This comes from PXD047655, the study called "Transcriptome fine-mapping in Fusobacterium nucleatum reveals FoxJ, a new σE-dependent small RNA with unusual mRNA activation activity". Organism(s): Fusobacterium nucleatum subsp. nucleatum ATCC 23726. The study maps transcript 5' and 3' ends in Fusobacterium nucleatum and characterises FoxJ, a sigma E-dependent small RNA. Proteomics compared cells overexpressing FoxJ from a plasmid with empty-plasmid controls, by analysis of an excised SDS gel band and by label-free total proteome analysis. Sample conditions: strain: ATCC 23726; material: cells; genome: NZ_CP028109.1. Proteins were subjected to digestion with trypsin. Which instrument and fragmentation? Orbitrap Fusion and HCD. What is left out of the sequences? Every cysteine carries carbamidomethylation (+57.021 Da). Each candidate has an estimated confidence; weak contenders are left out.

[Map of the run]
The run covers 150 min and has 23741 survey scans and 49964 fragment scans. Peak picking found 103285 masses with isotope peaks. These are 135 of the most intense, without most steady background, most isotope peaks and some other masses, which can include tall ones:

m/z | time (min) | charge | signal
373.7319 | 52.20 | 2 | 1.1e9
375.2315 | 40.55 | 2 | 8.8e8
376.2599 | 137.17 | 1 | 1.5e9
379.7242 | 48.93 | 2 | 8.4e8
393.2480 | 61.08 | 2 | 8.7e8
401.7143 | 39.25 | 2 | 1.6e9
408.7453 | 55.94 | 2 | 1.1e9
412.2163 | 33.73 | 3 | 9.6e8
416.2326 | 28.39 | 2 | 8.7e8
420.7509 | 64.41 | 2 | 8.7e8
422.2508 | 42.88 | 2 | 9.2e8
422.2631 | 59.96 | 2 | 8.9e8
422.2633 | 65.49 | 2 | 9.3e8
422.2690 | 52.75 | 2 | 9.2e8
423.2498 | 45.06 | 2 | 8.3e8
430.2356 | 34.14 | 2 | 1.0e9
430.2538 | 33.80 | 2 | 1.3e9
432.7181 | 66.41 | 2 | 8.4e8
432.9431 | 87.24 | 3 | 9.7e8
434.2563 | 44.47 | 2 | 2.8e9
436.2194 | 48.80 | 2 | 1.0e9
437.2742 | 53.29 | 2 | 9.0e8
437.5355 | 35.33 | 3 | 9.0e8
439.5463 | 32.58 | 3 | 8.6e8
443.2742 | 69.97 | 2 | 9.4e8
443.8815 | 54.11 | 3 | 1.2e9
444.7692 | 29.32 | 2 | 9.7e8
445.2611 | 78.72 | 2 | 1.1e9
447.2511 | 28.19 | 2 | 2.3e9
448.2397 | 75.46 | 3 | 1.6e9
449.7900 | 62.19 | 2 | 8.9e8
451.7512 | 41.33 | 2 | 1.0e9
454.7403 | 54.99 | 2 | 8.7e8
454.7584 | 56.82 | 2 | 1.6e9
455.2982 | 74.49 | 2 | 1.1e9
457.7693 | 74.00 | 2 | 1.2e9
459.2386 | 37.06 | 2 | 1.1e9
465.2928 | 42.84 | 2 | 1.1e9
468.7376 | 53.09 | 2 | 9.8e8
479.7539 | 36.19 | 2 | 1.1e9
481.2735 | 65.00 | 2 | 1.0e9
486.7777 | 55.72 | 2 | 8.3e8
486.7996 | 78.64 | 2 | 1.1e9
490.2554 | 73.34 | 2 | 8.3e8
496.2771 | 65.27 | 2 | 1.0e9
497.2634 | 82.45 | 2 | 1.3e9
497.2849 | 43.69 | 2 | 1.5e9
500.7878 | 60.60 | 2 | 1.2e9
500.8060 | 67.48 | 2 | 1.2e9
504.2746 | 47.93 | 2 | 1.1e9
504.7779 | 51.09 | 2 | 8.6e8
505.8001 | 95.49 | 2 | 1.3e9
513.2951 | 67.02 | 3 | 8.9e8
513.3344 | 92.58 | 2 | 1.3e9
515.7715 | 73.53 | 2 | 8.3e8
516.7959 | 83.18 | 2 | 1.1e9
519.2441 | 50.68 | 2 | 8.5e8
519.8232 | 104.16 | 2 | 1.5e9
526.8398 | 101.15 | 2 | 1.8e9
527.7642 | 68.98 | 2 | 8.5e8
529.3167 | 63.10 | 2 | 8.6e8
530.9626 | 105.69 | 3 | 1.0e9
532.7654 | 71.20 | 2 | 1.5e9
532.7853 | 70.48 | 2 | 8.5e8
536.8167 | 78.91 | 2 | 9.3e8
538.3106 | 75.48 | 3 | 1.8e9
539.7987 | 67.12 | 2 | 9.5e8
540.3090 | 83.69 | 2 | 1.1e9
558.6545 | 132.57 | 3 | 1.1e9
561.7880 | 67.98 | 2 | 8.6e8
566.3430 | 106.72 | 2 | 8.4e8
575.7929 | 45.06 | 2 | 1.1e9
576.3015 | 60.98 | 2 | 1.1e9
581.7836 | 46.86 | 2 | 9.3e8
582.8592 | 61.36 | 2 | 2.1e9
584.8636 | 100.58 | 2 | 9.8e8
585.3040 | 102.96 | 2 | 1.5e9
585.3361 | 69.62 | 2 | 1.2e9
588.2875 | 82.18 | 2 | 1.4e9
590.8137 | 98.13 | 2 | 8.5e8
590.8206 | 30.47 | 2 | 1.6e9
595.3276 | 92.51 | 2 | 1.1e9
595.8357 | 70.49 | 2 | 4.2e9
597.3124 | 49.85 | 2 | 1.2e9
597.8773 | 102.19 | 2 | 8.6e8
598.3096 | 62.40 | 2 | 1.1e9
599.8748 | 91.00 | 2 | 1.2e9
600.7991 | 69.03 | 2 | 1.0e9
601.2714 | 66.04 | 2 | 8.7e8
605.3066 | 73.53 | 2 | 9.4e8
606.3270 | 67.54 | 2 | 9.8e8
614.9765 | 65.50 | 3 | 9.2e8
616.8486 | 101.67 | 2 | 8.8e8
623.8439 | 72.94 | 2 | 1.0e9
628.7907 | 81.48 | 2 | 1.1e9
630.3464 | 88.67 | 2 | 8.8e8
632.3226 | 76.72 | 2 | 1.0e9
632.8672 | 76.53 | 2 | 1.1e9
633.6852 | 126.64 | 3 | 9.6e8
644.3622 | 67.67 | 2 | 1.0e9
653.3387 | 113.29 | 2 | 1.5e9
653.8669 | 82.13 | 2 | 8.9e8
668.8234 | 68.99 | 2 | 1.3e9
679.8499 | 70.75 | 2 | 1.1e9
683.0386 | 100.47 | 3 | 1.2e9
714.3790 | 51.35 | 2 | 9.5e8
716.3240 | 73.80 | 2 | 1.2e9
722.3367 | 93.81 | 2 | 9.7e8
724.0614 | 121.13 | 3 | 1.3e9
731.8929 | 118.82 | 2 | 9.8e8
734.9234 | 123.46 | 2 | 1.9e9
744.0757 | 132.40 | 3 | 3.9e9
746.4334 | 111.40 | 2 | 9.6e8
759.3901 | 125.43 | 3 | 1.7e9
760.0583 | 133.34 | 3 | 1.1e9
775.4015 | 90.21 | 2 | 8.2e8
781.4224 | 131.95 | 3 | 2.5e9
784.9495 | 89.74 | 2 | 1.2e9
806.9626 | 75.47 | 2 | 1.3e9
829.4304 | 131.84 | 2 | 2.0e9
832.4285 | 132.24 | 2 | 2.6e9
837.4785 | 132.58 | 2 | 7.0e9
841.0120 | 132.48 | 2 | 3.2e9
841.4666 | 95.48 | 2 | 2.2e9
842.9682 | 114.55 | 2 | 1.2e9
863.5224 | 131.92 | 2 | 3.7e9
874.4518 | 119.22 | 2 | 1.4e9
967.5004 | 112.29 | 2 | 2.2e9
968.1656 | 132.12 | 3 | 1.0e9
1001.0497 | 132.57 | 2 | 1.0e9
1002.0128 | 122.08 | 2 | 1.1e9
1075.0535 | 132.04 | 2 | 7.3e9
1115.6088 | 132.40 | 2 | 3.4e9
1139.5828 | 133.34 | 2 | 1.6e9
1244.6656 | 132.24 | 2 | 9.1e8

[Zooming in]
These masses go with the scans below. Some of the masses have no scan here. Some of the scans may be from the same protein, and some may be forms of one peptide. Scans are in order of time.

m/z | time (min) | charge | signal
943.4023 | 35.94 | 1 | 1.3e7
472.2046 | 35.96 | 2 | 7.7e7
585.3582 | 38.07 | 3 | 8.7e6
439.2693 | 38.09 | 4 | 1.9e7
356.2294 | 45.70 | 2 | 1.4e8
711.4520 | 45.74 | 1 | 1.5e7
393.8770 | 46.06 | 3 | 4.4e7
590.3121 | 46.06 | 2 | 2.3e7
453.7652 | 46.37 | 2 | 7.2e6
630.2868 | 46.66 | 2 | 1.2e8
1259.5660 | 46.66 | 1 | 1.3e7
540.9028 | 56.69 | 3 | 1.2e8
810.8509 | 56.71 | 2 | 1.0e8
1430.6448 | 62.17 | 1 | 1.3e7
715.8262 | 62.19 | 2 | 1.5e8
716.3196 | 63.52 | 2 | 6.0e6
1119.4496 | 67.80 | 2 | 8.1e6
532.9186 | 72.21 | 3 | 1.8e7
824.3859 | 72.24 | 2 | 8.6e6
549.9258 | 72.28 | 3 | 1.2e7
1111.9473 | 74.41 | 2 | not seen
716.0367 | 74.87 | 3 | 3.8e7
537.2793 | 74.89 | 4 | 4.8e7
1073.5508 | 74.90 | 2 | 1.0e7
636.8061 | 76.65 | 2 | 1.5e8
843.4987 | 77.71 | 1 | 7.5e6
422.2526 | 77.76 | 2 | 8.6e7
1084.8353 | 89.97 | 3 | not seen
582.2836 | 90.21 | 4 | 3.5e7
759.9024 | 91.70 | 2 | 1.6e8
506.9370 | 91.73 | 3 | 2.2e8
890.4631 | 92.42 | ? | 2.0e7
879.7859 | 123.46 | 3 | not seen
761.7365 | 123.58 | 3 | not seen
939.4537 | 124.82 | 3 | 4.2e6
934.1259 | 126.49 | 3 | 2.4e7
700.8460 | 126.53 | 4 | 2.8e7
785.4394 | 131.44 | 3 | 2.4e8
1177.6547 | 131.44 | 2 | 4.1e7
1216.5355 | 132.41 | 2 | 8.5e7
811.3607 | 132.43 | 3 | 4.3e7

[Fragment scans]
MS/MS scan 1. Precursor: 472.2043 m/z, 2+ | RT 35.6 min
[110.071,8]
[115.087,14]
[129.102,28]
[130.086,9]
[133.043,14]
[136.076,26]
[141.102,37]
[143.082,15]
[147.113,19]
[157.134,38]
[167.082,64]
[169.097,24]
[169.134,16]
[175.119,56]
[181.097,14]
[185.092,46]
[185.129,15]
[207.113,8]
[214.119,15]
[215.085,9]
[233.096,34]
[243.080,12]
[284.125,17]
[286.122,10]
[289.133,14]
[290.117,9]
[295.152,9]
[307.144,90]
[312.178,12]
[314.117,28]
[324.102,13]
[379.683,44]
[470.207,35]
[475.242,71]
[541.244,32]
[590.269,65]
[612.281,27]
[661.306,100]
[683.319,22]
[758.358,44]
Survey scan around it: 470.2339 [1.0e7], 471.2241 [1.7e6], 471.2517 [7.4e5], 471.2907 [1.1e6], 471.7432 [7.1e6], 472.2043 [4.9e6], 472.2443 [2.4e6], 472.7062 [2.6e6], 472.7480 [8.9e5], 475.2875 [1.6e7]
Fragment ions: 147.113 y(1); 307.144 y(2); 470.207 y(3); 541.244 y(4); 612.281 y(5); 683.319 y(6); 129.102 y(1)-H2O; 130.086 y(1)-NH3; 289.133 y(2)-H2O; 290.117 y(2)-NH3; 243.080 b(2)-H2O; 314.117 b(3)-H2O; 233.096 a(2); 214.119 int AAA; 133.043 immonium C(cam); 136.076 immonium Y
Best match: EMAAAYCK
How sure: very strong
Source protein: R-phenyllactate dehydratase, medium subunit (fldB, D5RC20)
Likely interfering peptide: LAPADYHR, 2+, precursor 471.74. Ions: 175.119 y(1); 185.129 b(2); 312.178 y(2); 475.242 y(3); 590.269 y(4); 661.306 y(5); 758.358 y(6)

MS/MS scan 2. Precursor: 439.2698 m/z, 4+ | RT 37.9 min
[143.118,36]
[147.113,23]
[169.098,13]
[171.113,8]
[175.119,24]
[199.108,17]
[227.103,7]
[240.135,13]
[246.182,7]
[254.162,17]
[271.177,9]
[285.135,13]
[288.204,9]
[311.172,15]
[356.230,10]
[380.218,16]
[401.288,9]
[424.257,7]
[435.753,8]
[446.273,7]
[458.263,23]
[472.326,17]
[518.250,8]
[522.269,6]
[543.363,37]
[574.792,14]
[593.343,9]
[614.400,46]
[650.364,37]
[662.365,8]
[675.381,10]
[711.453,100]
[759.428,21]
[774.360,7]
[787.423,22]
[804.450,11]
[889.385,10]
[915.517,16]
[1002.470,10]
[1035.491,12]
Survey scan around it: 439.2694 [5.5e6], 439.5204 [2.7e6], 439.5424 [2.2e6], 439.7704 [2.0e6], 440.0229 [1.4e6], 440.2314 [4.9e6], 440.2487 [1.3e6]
Fragment ions: 175.119 y(1); 288.204 y(2); 401.288 y(3); 472.326 y(4); 543.363 y(5); 614.400 y(6); 711.453 y(7); 356.230 y(7)(2+); 915.517 b(8); 458.263 b(8)(2+); 271.177 y(2)-NH3; 169.098 int PA; 240.135 int PAA; 254.162 int PR; 311.172 int PAAA; 424.257 int PAAAI; 593.343 int PRPIE; 650.364 int PRPIEG; 662.365 int PIEGHK
Best match: KPRPIEGHKPAAAILR
How sure: very strong
Source protein: R-phenyllactate dehydratase, medium subunit (fldB, D5RC20)

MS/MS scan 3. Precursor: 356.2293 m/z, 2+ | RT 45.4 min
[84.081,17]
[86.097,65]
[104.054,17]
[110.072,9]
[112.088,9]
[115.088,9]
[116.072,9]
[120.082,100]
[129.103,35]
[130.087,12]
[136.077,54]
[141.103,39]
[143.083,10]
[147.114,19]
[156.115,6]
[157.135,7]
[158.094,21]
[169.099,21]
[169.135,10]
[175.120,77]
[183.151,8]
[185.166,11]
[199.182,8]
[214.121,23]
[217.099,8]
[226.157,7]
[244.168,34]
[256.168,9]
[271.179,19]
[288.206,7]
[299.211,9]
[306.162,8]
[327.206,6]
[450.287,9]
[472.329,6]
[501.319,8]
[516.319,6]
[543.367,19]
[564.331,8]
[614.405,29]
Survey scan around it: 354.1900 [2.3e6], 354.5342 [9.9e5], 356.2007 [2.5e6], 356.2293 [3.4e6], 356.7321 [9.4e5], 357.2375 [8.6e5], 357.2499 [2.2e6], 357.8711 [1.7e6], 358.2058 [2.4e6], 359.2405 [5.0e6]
Compared with scan 2, this peptide measures about 1042.61 Da lighter. The peaks in common include that scan's y(1), y(2), y(4), y(5) and y(6).
Fragment ions: 175.120 y(1); 288.206 y(2); 472.329 y(4); 543.367 y(5); 614.405 y(6); 169.099 b(2); 158.094 y(1)-NH3; 271.179 y(2)-NH3; 141.103 a(2); 214.121 int AAA; 256.168 int AAI; 327.206 int AAAI; 86.097 immonium L/I; 112.088 immonium R-NH3
Best match: PAAAILR
How sure: very strong
Source protein: R-phenyllactate dehydratase, medium subunit (fldB, D5RC20)

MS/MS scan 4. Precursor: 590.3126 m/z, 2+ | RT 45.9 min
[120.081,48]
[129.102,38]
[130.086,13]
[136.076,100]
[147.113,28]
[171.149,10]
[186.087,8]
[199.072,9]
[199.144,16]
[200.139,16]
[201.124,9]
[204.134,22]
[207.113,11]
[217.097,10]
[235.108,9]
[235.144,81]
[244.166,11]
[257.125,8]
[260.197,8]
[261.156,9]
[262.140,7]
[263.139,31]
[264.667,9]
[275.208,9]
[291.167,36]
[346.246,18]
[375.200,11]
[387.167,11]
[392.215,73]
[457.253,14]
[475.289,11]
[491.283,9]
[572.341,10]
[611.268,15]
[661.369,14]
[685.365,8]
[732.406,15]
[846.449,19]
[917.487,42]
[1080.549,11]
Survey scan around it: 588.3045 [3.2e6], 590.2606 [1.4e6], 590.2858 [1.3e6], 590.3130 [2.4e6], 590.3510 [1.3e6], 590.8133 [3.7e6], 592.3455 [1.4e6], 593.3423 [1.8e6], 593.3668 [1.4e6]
Fragment ions: 147.113 y(1); 275.208 y(2); 346.246 y(3); 475.289 y(4); 661.369 y(5); 732.406 y(6); 846.449 y(7); 917.487 y(8); 1080.549 y(9); 263.139 b(2); 129.102 y(1)-H2O; 130.086 y(1)-NH3; 235.144 a(2); 186.087 int AN; 200.139 int AK; 207.113 int YA-CO; 235.108 int YA; 257.125 int ANA; 387.167 int AWE; 136.076 immonium Y
Best match: VYANAWEAKK
How sure: very strong
Source protein: R-phenyllactate dehydratase, medium subunit (fldB, D5RC20)

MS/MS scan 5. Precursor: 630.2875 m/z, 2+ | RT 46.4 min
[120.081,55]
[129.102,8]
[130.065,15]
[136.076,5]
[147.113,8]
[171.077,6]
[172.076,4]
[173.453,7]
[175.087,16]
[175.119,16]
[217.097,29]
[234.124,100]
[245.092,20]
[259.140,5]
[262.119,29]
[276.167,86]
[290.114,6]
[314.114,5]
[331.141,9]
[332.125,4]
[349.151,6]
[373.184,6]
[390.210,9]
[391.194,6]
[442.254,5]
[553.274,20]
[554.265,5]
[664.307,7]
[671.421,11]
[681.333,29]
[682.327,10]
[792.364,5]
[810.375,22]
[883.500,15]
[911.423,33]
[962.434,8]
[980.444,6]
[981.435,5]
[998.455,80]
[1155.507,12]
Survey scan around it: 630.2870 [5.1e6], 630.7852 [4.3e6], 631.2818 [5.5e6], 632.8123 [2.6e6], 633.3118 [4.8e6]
Fragment ions: 175.119 y(1); 276.167 y(2); 390.210 y(3); 553.274 y(4); 681.333 y(5); 810.375 y(6); 911.423 y(7); 998.455 y(8); 262.119 b(2); 349.151 b(3); 259.140 y(2)-NH3; 373.184 y(3)-NH3; 664.307 y(5)-NH3; 792.364 y(6)-H2O; 980.444 y(8)-H2O; 981.435 y(8)-NH3; 245.092 b(2)-NH3; 331.141 b(3)-H2O; 332.125 b(3)-NH3; 234.124 a(2); 120.081 immonium F; 136.076 immonium Y
Best match: NFSTEQYNTR
How sure: very strong
Source protein: R-phenyllactate dehydratase, medium subunit (fldB, D5RC20)

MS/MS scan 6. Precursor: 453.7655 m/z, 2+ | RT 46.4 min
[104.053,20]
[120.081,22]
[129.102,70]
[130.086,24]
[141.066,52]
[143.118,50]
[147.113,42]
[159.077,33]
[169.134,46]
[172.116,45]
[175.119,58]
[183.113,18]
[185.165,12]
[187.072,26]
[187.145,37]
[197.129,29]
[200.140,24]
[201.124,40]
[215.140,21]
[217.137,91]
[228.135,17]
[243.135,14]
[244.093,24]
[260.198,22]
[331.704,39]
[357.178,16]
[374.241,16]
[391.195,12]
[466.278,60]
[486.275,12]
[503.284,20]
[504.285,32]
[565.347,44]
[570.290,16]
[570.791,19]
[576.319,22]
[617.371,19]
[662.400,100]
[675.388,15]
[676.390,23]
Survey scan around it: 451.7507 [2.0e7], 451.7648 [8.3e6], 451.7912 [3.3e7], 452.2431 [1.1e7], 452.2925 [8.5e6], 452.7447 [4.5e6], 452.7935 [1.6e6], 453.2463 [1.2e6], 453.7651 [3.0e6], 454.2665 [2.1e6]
Fragment ions: 175.119 y(1); 466.278 y(3); 565.347 y(4); 662.400 y(5); 331.704 y(5)(2+); 217.137 a(2); 104.053 immonium M
Best match: MLPVYKR
How sure: strong
Source protein: Uncharacterized protein (HMPREF0397_1602, D5REG7)

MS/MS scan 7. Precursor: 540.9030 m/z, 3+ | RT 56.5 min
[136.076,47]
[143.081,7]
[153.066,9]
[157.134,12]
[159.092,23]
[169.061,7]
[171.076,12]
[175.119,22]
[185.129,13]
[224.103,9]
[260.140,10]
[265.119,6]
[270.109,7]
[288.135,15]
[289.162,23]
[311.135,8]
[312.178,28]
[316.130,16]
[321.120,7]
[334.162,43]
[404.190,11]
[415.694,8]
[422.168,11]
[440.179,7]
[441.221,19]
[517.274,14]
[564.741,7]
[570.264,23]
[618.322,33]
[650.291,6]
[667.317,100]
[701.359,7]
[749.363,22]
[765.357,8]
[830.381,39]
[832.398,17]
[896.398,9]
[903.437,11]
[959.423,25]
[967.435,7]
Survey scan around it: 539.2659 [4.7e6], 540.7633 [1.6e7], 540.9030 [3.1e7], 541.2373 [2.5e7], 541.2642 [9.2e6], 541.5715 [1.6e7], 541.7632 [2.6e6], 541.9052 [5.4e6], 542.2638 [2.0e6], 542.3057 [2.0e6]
Fragment ions: 175.119 y(1); 312.178 y(2); 441.221 y(3); 570.264 y(4); 667.317 y(5); 334.162 y(5)(2+); 830.381 y(6); 415.694 y(6)(2+); 959.423 y(7); 650.291 y(5)-NH3; 564.741 y(8)-NH3(2+); 169.061 b(2)-H2O; 270.109 b(3)-H2O; 260.140 int TW-CO; 288.135 int TW; 316.130 int WE; 136.076 immonium Y; 159.092 immonium W
Best match: EGTSTWEYPEEHR
How sure: very strong
Source protein: R-phenyllactate dehydratase, medium subunit (fldB, D5RC20)
Likely interfering peptide: IAM[+15.9949]MTLDGGR, 2+, precursor 540.76. Ions: 185.129 b(2); 289.162 y(3); 404.190 y(4); 517.274 y(5); 618.322 y(6); 749.363 y(7); 896.398 y(8); 967.435 y(9)

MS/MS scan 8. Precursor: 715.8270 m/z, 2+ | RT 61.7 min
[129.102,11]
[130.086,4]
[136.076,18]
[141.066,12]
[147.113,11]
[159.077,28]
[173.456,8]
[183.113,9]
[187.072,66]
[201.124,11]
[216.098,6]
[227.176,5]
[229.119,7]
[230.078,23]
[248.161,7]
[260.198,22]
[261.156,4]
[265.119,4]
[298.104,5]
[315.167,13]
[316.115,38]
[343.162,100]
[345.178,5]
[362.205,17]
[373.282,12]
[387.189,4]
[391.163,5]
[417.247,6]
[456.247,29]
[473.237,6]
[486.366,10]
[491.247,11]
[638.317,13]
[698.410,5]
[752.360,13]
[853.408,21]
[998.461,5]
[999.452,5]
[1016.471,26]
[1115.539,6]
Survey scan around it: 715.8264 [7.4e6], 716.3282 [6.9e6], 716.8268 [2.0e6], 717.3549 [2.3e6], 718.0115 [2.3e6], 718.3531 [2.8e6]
Fragment ions: 147.113 y(1); 248.161 y(2); 362.205 y(3); 491.247 y(4); 638.317 y(5); 752.360 y(6); 853.408 y(7); 1016.471 y(8); 1115.539 y(9); 187.072 b(2); 316.115 b(3); 129.102 y(1)-H2O; 130.086 y(1)-NH3; 345.178 y(3)-NH3; 473.237 y(4)-H2O; 998.461 y(8)-H2O; 999.452 y(8)-NH3; 298.104 b(3)-H2O; 159.077 a(2); 201.124 int EV-CO; 216.098 int TN; 229.119 int EV; 265.119 int YT; 391.163 int NFE; 136.076 immonium Y
Best match: GEEVYTNFENTK
How sure: very strong
Source protein: R-phenyllactate dehydratase, medium subunit (fldB, D5RC20)

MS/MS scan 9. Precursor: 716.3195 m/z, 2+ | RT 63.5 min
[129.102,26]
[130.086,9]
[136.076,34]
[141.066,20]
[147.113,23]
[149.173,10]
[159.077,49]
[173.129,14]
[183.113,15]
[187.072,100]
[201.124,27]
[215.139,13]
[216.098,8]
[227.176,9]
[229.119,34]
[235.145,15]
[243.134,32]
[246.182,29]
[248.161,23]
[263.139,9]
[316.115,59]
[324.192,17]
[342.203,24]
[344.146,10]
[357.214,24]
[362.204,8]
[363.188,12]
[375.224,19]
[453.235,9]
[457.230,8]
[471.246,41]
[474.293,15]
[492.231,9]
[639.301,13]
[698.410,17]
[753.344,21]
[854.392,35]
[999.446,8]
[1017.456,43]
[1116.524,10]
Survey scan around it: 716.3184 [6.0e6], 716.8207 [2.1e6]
Relative to scan 8, the neutral mass is about 0.98 Da heavier. Shared peaks include scan 8's b(2), b(3), y(1) and y(2). Moved by the same mass: scan 8's y(3) to 363.188, y(4) to 492.231, y(5) to 639.301, y(6) to 753.344, y(7) to 854.392.
Fragment ions: 147.113 y(1); 248.161 y(2); 363.188 y(3); 492.231 y(4); 639.301 y(5); 753.344 y(6); 854.392 y(7); 1017.456 y(8); 1116.524 y(9); 187.072 b(2); 316.115 b(3); 129.102 y(1)-H2O; 130.086 y(1)-NH3; 999.446 y(8)-H2O; 159.077 a(2); 201.124 int EV-CO; 216.098 int TN; 229.119 int EV; 235.145 int VY-CO; 263.139 int VY; 136.076 immonium Y
Best match: GEEVYTNFEN[+0.9840]TK
How sure: very strong
Source protein: R-phenyllactate dehydratase, medium subunit (fldB, D5RC20)

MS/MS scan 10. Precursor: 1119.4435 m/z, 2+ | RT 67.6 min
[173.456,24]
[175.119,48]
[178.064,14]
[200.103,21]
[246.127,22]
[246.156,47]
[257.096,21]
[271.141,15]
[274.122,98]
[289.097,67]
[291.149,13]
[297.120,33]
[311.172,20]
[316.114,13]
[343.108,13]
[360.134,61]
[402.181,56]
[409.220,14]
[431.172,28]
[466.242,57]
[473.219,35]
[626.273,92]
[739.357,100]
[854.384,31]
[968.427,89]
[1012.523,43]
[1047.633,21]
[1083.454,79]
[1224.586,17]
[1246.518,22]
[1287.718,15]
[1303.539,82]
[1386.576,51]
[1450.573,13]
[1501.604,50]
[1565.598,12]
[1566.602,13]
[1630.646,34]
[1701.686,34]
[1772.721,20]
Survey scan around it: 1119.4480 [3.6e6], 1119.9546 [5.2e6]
Fragment ions: 175.119 y(1); 246.156 y(2); 409.220 y(3); 466.242 y(4); 626.273 y(5); 739.357 y(6); 854.384 y(7); 968.427 y(8); 1083.454 y(9); 1246.518 y(10); 1303.539 y(11); 1450.573 y(12); 1565.598 y(13); 274.122 b(2); 402.181 b(3); 473.219 b(4); 1386.576 y(12)-CH4SO; 1501.604 y(13)-CH4SO; 1630.646 y(14)-CH4SO; 1701.686 y(15)-CH4SO; 1772.721 y(16)-CH4SO; 246.127 a(2); 200.103 int QA; 271.141 int QAA; 289.097 int CQ; 316.114 int AED; 360.134 int CQA; 431.172 int CQAA; 1566.602 y(13)+i
Best match: LCQAAEDM[+15.9949]GYDNDICGYAR
How sure: strong
Source protein: R-phenyllactate dehydratase, medium subunit (fldB, D5RC20)

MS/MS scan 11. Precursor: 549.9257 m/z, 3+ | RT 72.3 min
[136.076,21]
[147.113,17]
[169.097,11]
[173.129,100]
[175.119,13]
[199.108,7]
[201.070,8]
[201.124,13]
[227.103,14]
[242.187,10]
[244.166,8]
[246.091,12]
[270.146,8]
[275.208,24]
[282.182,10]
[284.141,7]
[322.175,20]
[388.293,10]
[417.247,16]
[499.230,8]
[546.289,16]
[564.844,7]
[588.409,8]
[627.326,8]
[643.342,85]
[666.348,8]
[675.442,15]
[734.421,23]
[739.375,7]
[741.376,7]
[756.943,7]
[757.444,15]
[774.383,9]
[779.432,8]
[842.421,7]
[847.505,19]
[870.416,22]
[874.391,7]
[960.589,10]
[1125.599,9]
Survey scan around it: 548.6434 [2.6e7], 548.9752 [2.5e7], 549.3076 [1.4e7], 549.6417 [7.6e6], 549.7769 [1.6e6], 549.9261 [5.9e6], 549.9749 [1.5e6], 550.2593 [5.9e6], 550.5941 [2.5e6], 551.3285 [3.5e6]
Fragment ions: 175.119 y(1); 417.247 y(3); 546.289 y(4); 643.342 y(5); 322.175 y(5)(2+); 774.383 y(6); 874.391 b(8); 499.230 int PWSGA
Best match: SCKPWSGAMPEIER
How sure: strong
Source protein: R-phenyllactate dehydratase, medium subunit (fldB, D5RC20)
Likely interfering peptide: MNIRPEEVSSIIKK, 3+, precursor 548.64. Ions: 147.113 y(1); 246.091 b(2); 275.208 y(2); 388.293 y(3); 588.409 y(5); 675.442 y(6); 741.376 b(6); 870.416 b(7)

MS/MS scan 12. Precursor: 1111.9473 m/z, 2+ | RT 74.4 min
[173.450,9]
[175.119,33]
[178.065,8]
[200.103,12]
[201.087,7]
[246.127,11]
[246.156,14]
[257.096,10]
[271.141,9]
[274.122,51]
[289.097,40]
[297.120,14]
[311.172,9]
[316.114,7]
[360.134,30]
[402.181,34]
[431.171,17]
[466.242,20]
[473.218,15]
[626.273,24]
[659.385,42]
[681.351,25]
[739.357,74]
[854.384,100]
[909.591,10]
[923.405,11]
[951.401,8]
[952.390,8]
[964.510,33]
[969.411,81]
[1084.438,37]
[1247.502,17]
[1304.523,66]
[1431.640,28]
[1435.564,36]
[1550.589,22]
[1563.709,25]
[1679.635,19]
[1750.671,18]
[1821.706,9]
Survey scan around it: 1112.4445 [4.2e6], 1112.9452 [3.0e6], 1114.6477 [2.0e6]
Against scan 10, the neutral mass is about 14.99 Da lighter. Shared peaks include scan 10's b(3), b(4), y(1), y(2), y(4), y(5), y(6) and y(7). Moved by the same mass: that scan's y(12) to 1435.564, y(13) to 1550.589.
Fragment ions: 175.119 y(1); 246.156 y(2); 466.242 y(4); 626.273 y(5); 739.357 y(6); 854.384 y(7); 969.411 y(8); 1084.438 y(9); 1247.502 y(10); 1304.523 y(11); 1435.564 y(12); 1550.589 y(13); 1679.635 y(14); 1750.671 y(15); 1821.706 y(16); 274.122 b(2); 402.181 b(3); 473.218 b(4); 951.401 y(8)-H2O; 952.390 y(8)-NH3; 246.127 a(2); 200.103 int QA; 201.087 int AE; 271.141 int QAA; 289.097 int CQ; 316.114 int AED; 360.134 int CQA; 431.171 int CQAA
Best match: LCQAAEDMGYDN[+0.9840]DICGYAR
How sure: very strong
Source protein: R-phenyllactate dehydratase, medium subunit (fldB, D5RC20)

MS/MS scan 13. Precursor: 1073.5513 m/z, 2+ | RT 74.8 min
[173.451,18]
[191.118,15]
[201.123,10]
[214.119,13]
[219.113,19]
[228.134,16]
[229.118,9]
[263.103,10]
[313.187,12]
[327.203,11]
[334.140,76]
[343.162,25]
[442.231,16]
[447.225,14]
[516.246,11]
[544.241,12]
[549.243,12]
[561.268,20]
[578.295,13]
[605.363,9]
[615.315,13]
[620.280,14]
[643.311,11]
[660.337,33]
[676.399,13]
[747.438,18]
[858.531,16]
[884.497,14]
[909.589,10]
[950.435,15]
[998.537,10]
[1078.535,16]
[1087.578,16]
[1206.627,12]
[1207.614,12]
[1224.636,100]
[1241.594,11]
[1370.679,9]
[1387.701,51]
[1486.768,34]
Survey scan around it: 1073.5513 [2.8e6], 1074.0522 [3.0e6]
Fragment ions: 605.363 y(6); 676.399 y(7); 747.438 y(8); 884.497 y(9); 998.537 y(10); 1224.636 y(12); 1387.701 y(13); 1486.768 y(14); 219.113 b(2); 334.140 b(3); 447.225 b(4); 561.268 b(5); 660.337 b(6); 1206.627 y(12)-H2O; 1207.614 y(12)-NH3; 1370.679 y(13)-NH3; 544.241 b(5)-NH3; 643.311 b(6)-NH3; 191.118 a(2); 201.123 int DL-CO; 214.119 int NV; 228.134 int LN; 229.118 int DL; 263.103 int FD; 313.187 int NVV; 327.203 int LNV; 343.162 int DLN; 442.231 int DLNV; 549.243 int PENHA; 620.280 int PENHAA
Best match: AFDLNVVYPENHAASTAAKK
How sure: very strong
Source protein: R-phenyllactate dehydratase, medium subunit (fldB, D5RC20)

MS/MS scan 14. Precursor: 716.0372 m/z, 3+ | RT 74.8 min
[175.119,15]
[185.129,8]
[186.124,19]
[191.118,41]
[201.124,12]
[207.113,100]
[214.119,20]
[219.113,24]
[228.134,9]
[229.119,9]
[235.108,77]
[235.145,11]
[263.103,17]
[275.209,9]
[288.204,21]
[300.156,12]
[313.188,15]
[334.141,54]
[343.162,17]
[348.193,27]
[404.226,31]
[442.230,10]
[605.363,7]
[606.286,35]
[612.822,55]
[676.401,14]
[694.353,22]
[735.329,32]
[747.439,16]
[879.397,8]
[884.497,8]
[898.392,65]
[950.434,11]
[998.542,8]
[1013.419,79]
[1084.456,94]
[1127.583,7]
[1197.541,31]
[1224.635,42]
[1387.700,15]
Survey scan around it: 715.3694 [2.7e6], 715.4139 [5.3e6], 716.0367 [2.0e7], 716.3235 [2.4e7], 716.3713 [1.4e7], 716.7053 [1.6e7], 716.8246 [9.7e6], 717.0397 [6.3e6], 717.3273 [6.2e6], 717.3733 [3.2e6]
Same neutral mass as scan 13, at another charge and at about the same time. Shared peaks include scan 13's b(3), y(6), y(7), y(8), y(9), y(10), y(12) and y(13).
Fragment ions: 275.209 y(2); 605.363 y(6); 676.401 y(7); 747.439 y(8); 884.497 y(9); 998.542 y(10); 1127.583 y(11); 1224.635 y(12); 612.822 y(12)(2+); 1387.700 y(13); 694.353 y(13)(2+); 219.113 b(2); 334.141 b(3); 191.118 a(2); 313.188 int NVV; 343.162 int DLN; 442.230 int DLNV
Best match: AFDLNVVYPENHAASTAAKK
How sure: very strong
Source protein: R-phenyllactate dehydratase, medium subunit (fldB, D5RC20)

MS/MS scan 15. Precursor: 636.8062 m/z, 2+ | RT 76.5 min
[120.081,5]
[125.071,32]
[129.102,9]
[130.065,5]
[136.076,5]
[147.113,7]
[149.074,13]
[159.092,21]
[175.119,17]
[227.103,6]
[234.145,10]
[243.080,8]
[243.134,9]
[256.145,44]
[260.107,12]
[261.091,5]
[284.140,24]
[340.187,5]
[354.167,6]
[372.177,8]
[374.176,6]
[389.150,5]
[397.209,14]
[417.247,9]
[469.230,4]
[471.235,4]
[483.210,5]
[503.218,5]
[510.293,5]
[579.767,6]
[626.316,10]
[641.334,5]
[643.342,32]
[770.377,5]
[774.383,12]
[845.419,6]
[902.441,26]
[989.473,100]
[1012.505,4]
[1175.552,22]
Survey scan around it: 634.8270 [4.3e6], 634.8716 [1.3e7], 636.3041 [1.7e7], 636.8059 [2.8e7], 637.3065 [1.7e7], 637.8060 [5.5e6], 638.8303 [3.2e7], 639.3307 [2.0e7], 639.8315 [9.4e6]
Against scan 11, the neutral mass is about 375.16 Da lighter. Shared peaks include scan 11's y(1), y(3), y(5) and y(6).
Fragment ions: 175.119 y(1); 417.247 y(3); 643.342 y(5); 774.383 y(6); 845.419 y(7); 902.441 y(8); 989.473 y(9); 1175.552 y(10); 284.140 b(2); 626.316 y(5)-NH3; 579.767 y(10)-NH3(2+); 256.145 a(2); 227.103 int PE; 243.134 int EI; 260.107 int GAM; 340.187 int PEI; 354.167 int EIE-H2O; 372.177 int EIE; 469.230 int PEIE; 159.092 immonium W
Best match: PWSGAMPEIER
How sure: very strong
Source protein: R-phenyllactate dehydratase, medium subunit (fldB, D5RC20)

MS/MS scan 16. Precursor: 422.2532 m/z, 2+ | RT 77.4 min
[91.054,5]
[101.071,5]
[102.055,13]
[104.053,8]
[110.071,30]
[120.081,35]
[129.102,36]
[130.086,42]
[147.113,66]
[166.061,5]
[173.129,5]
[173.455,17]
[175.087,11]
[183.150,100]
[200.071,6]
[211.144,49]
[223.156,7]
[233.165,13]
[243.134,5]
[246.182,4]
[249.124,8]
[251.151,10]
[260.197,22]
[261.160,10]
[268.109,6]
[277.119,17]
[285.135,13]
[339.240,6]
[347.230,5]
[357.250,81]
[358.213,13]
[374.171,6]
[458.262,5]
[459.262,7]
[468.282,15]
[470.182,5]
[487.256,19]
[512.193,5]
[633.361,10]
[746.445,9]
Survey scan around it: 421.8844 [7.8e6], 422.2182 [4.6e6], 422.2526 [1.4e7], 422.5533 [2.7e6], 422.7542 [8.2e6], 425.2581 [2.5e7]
Fragment ions: 147.113 y(1); 260.197 y(2); 357.250 y(3); 633.361 y(5); 746.445 y(6); 211.144 b(2); 358.213 b(3); 487.256 b(4); 129.102 y(1)-H2O; 130.086 y(1)-NH3; 339.240 y(3)-H2O; 468.282 y(4)-H2O; 183.150 a(2); 459.262 a(4); 233.165 int LF-CO; 249.124 int FE-CO; 261.160 int LF; 277.119 int FE; 374.171 int FEP; 102.055 immonium E; 120.081 immonium F
Best match: PLFEPLK
How sure: very strong
Source protein: R-phenyllactate dehydratase, medium subunit (fldB, D5RC20)

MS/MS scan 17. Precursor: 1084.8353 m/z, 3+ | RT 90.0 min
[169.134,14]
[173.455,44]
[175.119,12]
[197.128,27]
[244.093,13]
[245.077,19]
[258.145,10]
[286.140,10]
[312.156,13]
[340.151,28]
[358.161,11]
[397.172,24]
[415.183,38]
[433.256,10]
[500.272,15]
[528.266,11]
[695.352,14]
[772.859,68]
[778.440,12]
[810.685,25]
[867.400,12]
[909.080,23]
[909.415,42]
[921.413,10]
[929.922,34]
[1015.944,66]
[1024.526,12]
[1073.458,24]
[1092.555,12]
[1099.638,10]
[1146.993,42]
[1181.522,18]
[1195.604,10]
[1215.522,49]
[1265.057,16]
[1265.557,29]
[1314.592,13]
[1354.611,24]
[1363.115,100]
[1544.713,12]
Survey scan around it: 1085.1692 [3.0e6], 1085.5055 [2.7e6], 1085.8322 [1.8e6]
Fragment ions: 175.119 y(1); 1544.713 y(12); 772.859 y(12)(2+); 929.922 y(15)(2+); 1015.944 y(17)(2+); 1073.458 y(18)(2+); 1146.993 y(19)(2+); 1215.522 y(20)(2+); 1265.057 y(21)(2+); 1314.592 y(22)(2+); 1363.115 y(23)(2+); 245.077 b(2); 358.161 b(3); 415.183 b(4); 528.266 b(5); 921.413 y(15)-NH3(2+); 1354.611 y(23)-NH3(2+); 340.151 b(3)-H2O; 397.172 b(4)-H2O; 500.272 a(5); 169.134 int PV-CO; 197.128 int PV; 244.093 int DQ; 286.140 int DLG; 433.256 int PVVH; 695.352 int PVVHFD; 1265.557 y(21)(2+)+i
Best match: EDLGIPVVHFDGDQADERNFSTEQYNTR
How sure: strong
Source protein: R-phenyllactate dehydratase, medium subunit (fldB, D5RC20)

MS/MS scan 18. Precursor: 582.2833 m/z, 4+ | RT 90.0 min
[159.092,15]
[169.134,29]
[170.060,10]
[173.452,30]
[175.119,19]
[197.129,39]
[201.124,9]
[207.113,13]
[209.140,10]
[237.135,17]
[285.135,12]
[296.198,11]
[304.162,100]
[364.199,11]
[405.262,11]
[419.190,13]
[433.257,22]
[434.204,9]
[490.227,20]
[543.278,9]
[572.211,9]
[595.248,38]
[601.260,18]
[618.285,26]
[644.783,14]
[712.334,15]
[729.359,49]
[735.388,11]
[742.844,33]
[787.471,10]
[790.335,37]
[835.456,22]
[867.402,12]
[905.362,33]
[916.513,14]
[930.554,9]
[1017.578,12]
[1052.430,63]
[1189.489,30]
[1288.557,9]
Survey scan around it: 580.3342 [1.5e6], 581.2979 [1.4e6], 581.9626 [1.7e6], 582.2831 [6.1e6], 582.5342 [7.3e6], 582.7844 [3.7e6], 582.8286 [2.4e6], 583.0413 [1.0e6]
Fragment ions: 175.119 y(1); 304.162 y(2); 419.190 y(3); 490.227 y(4); 618.285 y(5); 790.335 y(7); 905.362 y(8); 1052.430 y(9); 1189.489 y(10); 595.248 y(10)(2+); 1288.557 y(11); 644.783 y(11)(2+); 742.844 y(13)(2+); 729.359 b(6); 601.260 y(5)-NH3; 712.334 b(6)-NH3; 169.134 int PV-CO; 197.129 int PV; 209.140 int VH-CO; 237.135 int VH; 285.135 int HF; 296.198 int PVV; 433.257 int PVVH; 159.092 immonium W
Best match: WKEDLGIPVVHFDGDQADER
How sure: very strong
Source protein: R-phenyllactate dehydratase, medium subunit (fldB, D5RC20)

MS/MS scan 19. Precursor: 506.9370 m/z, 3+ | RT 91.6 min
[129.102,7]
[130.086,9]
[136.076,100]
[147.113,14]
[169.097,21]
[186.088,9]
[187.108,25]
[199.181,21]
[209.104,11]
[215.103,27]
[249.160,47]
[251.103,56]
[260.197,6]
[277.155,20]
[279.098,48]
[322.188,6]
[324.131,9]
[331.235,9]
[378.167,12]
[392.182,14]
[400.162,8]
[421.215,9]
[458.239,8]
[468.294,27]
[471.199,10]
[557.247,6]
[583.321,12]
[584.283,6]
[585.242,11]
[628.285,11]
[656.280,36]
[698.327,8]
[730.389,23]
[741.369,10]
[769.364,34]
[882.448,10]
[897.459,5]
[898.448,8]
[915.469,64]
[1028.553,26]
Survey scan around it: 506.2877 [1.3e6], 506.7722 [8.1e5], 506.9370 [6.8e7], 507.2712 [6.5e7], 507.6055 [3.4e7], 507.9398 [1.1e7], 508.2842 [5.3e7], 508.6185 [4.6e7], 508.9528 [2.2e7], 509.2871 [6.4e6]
Fragment ions: 147.113 y(1); 260.197 y(2); 331.235 y(3); 468.294 y(4); 583.321 y(5); 730.389 y(6); 915.469 y(8); 458.239 y(8)(2+); 1028.553 y(9); 215.103 b(2); 378.167 b(3); 129.102 y(1)-H2O; 130.086 y(1)-NH3; 421.215 y(7)-NH3(2+); 897.459 y(8)-H2O; 898.448 y(8)-NH3; 187.108 a(2); 186.088 int GQ; 209.104 int HA; 249.160 int YL-CO; 251.103 int DY-CO; 277.155 int YL; 279.098 int DY; 322.188 int HAI; 324.131 int DHA; 392.182 int DYL; 400.162 int FDH; 471.199 int FDHA; 136.076 immonium Y
Best match: VDYLIGQFDHAIK
How sure: very strong
Source protein: R-phenyllactate dehydratase, medium subunit (fldB, D5RC20)

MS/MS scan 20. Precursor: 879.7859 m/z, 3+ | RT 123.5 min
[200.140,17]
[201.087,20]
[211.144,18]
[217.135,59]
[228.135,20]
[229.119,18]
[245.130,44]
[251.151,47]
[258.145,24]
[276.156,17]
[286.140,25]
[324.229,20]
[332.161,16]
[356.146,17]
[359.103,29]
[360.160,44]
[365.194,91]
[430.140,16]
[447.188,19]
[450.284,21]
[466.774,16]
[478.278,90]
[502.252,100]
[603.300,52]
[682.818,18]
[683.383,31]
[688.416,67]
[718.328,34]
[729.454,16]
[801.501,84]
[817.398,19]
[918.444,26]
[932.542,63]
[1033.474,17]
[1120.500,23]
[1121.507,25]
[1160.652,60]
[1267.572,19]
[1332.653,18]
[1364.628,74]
Fragment ions: 276.156 y(2); 502.252 y(4); 603.300 y(5); 718.328 y(6); 817.398 y(7); 918.444 y(8); 1033.474 y(9); 1120.500 y(10); 1267.572 y(11); 1364.628 y(12); 682.818 y(12)(2+); 251.151 b(2); 365.194 b(3); 478.278 b(4); 688.416 b(6); 801.501 b(7); 932.542 b(8); 466.774 b(8)(2+); 1160.652 b(10); 258.145 y(2)-H2O; 450.284 a(4); 200.140 int NI-CO; 211.144 int IP; 217.135 int PF-CO; 228.135 int NI; 229.119 int ID; 245.130 int PF; 324.229 int IPL; 332.161 int PFS; 356.146 int PEE; 360.160 int MID; 447.188 int PFSN[+0.9840]; 683.383 int PLIMID; 1121.507 y(10)+i
Best match: IHNIPLIMIDIPFSN[+0.9840]TVDTPEEK
How sure: very strong
Source protein: R-phenyllactate dehydratase, medium subunit (fldB, D5RC20)

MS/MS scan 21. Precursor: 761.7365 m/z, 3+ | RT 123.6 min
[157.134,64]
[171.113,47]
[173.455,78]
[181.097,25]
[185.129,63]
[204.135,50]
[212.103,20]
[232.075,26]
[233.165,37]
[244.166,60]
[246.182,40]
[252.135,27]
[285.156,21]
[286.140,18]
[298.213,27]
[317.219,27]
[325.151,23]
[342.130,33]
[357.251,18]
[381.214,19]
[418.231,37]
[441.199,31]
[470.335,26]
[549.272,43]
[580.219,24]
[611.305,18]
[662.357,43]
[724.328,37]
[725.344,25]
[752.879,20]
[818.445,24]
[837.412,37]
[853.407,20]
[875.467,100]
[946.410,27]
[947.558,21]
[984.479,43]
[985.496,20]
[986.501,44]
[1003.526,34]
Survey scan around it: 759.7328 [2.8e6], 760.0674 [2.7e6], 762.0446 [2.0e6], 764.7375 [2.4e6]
Fragment ions: none made
Best match: none found

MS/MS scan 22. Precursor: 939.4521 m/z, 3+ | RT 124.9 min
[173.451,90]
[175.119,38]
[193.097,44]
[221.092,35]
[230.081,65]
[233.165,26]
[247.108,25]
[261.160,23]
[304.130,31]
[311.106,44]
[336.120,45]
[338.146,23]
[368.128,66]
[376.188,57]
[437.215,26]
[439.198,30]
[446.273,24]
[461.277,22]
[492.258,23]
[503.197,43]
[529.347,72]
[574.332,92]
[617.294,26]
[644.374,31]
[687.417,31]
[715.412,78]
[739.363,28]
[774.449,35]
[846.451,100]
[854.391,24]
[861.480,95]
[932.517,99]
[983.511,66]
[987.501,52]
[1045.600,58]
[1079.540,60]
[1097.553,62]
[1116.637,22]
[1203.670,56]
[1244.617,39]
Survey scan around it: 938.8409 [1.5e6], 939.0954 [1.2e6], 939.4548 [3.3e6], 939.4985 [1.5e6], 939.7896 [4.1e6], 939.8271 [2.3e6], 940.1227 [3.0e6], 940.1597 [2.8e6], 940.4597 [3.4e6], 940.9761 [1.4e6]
Fragment ions: 175.119 y(1); 529.347 y(5); 644.374 y(6); 715.412 y(7); 846.451 y(8); 983.511 y(9); 492.258 y(9)(2+); 1097.553 y(10); 1244.617 y(11); 987.501 y(18)(2+); 1079.540 y(20)(2+); 311.106 b(2); 368.128 b(3); 247.108 b(2)-CH4SO; 304.130 b(3)-CH4SO; 617.294 int PLSGFD
Best match: YM[+15.9949]GYKPSPLSGFDLFNHMADIVAAR
How sure: strong
Source protein: R-phenyllactate dehydratase, medium subunit (fldB, D5RC20)
Likely interfering peptide: FLDIVDSNSPAPGGGSVSALASSLGASLAR, 3+, precursor 939.49. Ions: 261.160 b(2); 376.188 b(3); 446.273 y(4); 574.332 y(6); 687.417 y(7); 774.449 y(8); 861.480 y(9); 932.517 y(10); 1045.600 y(11); 1116.637 y(12); 1203.670 y(13)

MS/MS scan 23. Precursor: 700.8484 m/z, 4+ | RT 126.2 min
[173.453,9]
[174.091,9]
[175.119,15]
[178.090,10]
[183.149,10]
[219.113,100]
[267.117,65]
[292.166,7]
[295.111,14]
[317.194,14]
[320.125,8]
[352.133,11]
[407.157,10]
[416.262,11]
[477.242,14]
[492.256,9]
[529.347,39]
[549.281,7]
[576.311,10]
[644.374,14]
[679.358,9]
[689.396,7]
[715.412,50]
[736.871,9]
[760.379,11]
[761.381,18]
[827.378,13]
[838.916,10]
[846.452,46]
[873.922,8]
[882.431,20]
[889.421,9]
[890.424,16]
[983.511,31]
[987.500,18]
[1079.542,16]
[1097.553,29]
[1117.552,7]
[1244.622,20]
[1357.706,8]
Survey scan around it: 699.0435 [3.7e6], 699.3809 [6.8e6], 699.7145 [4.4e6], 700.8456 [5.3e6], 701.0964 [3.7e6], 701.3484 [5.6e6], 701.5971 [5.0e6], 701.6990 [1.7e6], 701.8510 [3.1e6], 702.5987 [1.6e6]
Against scan 22, this peptide measures about 15.97 Da lighter. Shared peaks include that scan's y(7), y(8), y(9), y(9)(2+), y(10), y(11), y(18)(2+) and y(20)(2+).
Fragment ions: 175.119 y(1); 317.194 y(3); 416.262 y(4); 529.347 y(5); 644.374 y(6); 715.412 y(7); 846.452 y(8); 983.511 y(9); 492.256 y(9)(2+); 1097.553 y(10); 549.281 y(10)(2+); 1244.622 y(11); 1357.706 y(12); 679.358 y(12)(2+); 736.871 y(13)(2+); 838.916 y(15)(2+); 882.431 y(16)(2+); 987.500 y(18)(2+); 1079.542 y(20)(2+); 295.111 b(2); 352.133 b(3); 827.378 b(7); 873.922 y(16)-NH3(2+); 267.117 a(2); 292.166 int YK; 320.125 int GFD; 407.157 int SGFD
Best match: YMGYKPSPLSGFDLFNHMADIVAAR
How sure: very strong
Source protein: R-phenyllactate dehydratase, medium subunit (fldB, D5RC20)

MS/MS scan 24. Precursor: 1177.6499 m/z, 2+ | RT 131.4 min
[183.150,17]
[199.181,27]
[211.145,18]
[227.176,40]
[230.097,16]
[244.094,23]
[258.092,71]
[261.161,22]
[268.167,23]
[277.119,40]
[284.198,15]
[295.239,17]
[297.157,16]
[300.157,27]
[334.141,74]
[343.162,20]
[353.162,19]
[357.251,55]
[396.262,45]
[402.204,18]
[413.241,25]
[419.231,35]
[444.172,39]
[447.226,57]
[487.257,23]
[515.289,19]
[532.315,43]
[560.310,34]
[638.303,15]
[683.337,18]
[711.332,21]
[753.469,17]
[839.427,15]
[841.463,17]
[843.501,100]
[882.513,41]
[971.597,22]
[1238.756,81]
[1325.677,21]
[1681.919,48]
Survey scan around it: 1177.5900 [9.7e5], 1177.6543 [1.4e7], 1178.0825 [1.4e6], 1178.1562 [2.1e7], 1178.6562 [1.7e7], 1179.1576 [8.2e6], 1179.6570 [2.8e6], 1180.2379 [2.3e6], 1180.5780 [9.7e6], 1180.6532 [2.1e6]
Fragment ions: 357.251 y(3); 843.501 y(7); 971.597 y(8); 1238.756 y(11); 1681.919 y(14); 841.463 y(14)(2+); 227.176 b(2); 560.310 b(5); 199.181 a(2); 532.315 a(5); 268.167 int GIP; 300.157 int EGI; 334.141 int FEG; 396.262 int PGLK; 444.172 int PCW; 447.226 int LFEG; 487.257 int PLFE; 711.332 int PCWPGL
Best match: ILFEGIPCWPGLKPLFEPLK
How sure: strong
Source protein: R-phenyllactate dehydratase, medium subunit (fldB, D5RC20)

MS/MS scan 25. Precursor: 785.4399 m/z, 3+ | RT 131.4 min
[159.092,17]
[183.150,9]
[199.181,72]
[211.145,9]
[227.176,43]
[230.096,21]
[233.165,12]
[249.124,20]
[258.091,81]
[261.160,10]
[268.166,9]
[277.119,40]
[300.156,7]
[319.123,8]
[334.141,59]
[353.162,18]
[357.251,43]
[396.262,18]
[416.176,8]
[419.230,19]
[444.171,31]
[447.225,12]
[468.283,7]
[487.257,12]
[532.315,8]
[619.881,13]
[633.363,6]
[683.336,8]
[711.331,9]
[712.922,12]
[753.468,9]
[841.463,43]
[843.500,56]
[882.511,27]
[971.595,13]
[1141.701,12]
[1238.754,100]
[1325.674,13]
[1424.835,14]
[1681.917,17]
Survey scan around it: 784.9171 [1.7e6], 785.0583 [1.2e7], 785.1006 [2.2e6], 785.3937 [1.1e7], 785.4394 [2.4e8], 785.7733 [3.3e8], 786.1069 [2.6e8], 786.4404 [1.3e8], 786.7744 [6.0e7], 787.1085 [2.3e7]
The same neutral mass as scan 24, in a different charge state and at about the same time. Shared peaks include that scan's b(2), y(3), y(7), y(8), y(11), y(14) and y(14)(2+).
Fragment ions: 357.251 y(3); 633.363 y(5); 843.500 y(7); 971.595 y(8); 1141.701 y(10); 1238.754 y(11); 619.881 y(11)(2+); 1424.835 y(12); 712.922 y(12)(2+); 1681.917 y(14); 841.463 y(14)(2+); 227.176 b(2); 468.283 y(4)-H2O; 199.181 a(2); 183.150 int IP-CO; 211.145 int IP; 230.096 int PC-CO; 233.165 int LF-CO; 249.124 int FE-CO; 258.091 int PC; 261.160 int LF; 268.166 int GIP; 277.119 int FE; 300.156 int EGI; 334.141 int FEG; 396.262 int PGLK; 444.171 int PCW; 447.225 int LFEG; 487.257 int PLFE; 711.331 int PCWPGL; 159.092 immonium W
Best match: ILFEGIPCWPGLKPLFEPLK
How sure: strong
Source protein: R-phenyllactate dehydratase, medium subunit (fldB, D5RC20)

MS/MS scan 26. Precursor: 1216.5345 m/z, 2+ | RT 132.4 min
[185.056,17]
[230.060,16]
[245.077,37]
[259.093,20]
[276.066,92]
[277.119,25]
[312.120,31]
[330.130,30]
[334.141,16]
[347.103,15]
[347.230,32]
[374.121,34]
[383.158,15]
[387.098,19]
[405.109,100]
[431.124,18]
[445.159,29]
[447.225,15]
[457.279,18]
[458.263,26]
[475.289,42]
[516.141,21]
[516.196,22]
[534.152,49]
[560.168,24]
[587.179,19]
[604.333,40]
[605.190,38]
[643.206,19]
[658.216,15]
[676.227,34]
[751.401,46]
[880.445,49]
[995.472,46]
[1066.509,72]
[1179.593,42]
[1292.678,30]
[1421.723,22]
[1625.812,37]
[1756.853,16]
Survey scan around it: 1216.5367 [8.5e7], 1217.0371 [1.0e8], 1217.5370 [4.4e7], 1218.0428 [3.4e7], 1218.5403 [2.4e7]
Fragment ions: 347.230 y(3); 475.289 y(4); 604.333 y(5); 751.401 y(6); 880.445 y(7); 995.472 y(8); 1066.509 y(9); 1179.593 y(10); 1292.678 y(11); 1421.723 y(12); 1625.812 y(14); 1756.853 y(15); 276.066 b(2); 405.109 b(3); 534.152 b(4); 605.190 b(5); 676.227 b(6); 457.279 y(4)-H2O; 458.263 y(4)-NH3; 387.098 b(3)-H2O; 516.141 b(4)-H2O; 587.179 b(5)-H2O; 658.216 b(6)-H2O; 245.077 int DE; 259.093 int EE; 277.119 int FE; 312.120 int EEA-H2O; 330.130 int EEA; 334.141 int GFE; 374.121 int DEE; 445.159 int DEEA; 447.225 int GFEL
Best match: CDEEAAMGFELLADEFEQSIK
How sure: very strong
Source protein: R-phenyllactate dehydratase, medium subunit (fldB, D5RC20)

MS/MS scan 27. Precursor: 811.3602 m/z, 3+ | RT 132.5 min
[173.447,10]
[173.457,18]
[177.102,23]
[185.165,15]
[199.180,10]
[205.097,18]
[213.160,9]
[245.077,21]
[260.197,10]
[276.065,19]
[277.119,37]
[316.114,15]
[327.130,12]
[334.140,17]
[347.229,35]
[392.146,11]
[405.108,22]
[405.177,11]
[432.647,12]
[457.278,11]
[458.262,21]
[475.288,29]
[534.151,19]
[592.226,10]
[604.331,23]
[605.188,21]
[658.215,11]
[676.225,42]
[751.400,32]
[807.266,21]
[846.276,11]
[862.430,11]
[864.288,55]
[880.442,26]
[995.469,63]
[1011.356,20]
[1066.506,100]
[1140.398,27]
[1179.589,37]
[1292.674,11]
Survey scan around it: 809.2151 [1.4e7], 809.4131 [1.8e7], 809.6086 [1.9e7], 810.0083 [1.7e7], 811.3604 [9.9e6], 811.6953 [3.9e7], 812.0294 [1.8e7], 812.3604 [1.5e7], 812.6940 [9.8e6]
Same neutral mass as scan 26, at another charge and at about the same time. Shared peaks include scan 26's y(4), y(5), y(6), y(7), y(8), y(9), y(10) and y(11).
Fragment ions: 260.197 y(2); 347.229 y(3); 475.288 y(4); 604.331 y(5); 751.400 y(6); 880.442 y(7); 995.469 y(8); 1066.506 y(9); 1179.589 y(10); 1292.674 y(11); 276.065 b(2); 405.108 b(3); 534.151 b(4); 605.188 b(5); 676.225 b(6); 807.266 b(7); 864.288 b(8); 1011.356 b(9); 1140.398 b(10); 457.278 y(4)-H2O; 458.262 y(4)-NH3; 862.430 y(7)-H2O; 658.215 b(6)-H2O; 846.276 b(8)-H2O; 177.102 int GF-CO; 205.097 int GF; 245.077 int DE; 277.119 int FE; 316.114 int ADE; 334.140 int GFE; 392.146 int DEF; 405.177 int FEQ
Best match: CDEEAAMGFELLADEFEQSIK
How sure: very strong
Source protein: R-phenyllactate dehydratase, medium subunit (fldB, D5RC20)

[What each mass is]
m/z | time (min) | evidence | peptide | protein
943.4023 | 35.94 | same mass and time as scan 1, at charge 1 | EMAAAYCK | fldB
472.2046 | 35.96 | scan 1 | EMAAAYCK | fldB
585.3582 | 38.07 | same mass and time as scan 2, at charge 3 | KPRPIEGHKPAAAILR | fldB
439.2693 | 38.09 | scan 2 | KPRPIEGHKPAAAILR | fldB
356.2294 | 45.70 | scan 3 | PAAAILR | fldB
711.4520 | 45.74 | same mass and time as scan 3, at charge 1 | PAAAILR | fldB
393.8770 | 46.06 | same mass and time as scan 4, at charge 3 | VYANAWEAKK | fldB
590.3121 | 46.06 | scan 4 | VYANAWEAKK | fldB
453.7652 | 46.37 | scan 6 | MLPVYKR | Uncharacterized protein (D5REG7)
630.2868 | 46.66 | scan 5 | NFSTEQYNTR | fldB
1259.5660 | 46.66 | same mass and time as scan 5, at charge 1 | NFSTEQYNTR | fldB
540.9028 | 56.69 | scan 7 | EGTSTWEYPEEHR | fldB
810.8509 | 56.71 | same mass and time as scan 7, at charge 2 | EGTSTWEYPEEHR | fldB
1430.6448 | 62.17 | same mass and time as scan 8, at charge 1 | GEEVYTNFENTK | fldB
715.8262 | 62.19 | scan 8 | GEEVYTNFENTK | fldB
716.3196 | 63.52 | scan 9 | GEEVYTNFEN[+0.9840]TK | fldB
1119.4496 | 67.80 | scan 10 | LCQAAEDM[+15.9949]GYDNDICGYAR | fldB
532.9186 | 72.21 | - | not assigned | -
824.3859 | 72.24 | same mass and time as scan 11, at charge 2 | SCKPWSGAMPEIER | fldB
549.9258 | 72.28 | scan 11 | SCKPWSGAMPEIER | fldB
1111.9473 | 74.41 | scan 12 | LCQAAEDMGYDN[+0.9840]DICGYAR | fldB
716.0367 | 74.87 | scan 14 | AFDLNVVYPENHAASTAAKK | fldB
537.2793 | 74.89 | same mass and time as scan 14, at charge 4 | AFDLNVVYPENHAASTAAKK | fldB
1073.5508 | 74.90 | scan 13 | AFDLNVVYPENHAASTAAKK | fldB
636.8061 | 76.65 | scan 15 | PWSGAMPEIER | fldB
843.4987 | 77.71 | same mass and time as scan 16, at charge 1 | PLFEPLK | fldB
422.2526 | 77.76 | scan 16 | PLFEPLK | fldB
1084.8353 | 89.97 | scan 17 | EDLGIPVVHFDGDQADERNFSTEQYNTR | fldB
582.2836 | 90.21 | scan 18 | WKEDLGIPVVHFDGDQADER | fldB
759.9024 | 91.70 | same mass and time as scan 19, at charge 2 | VDYLIGQFDHAIK | fldB
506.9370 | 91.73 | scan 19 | VDYLIGQFDHAIK | fldB
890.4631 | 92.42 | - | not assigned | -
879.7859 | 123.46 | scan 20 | IHNIPLIMIDIPFSN[+0.9840]TVDTPEEK | fldB
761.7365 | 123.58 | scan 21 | not assigned | -
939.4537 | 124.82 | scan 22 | YM[+15.9949]GYKPSPLSGFDLFNHMADIVAAR | fldB
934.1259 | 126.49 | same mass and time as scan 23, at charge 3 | YMGYKPSPLSGFDLFNHMADIVAAR | fldB
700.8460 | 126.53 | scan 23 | YMGYKPSPLSGFDLFNHMADIVAAR | fldB
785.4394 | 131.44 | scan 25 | ILFEGIPCWPGLKPLFEPLK | fldB
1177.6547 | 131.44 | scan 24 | ILFEGIPCWPGLKPLFEPLK | fldB
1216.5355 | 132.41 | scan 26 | CDEEAAMGFELLADEFEQSIK | fldB
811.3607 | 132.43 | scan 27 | CDEEAAMGFELLADEFEQSIK | fldB

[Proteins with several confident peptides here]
- Scans 1, 2, 3, 4, 5, 7, 8, 9, 10, 11, 12, 13, 14, 15, 16, 17, 18, 19, 20, 22, 23, 24, 25, 26 and 27: 19 peptides of R-phenyllactate dehydratase, medium subunit (fldB, D5RC20). These scans cover residues 12-27, 33-42, 61-80, 85-103, 145-180, 215-293, 317-324, 357-370, 372-401 and 420-431 of its 442 residues.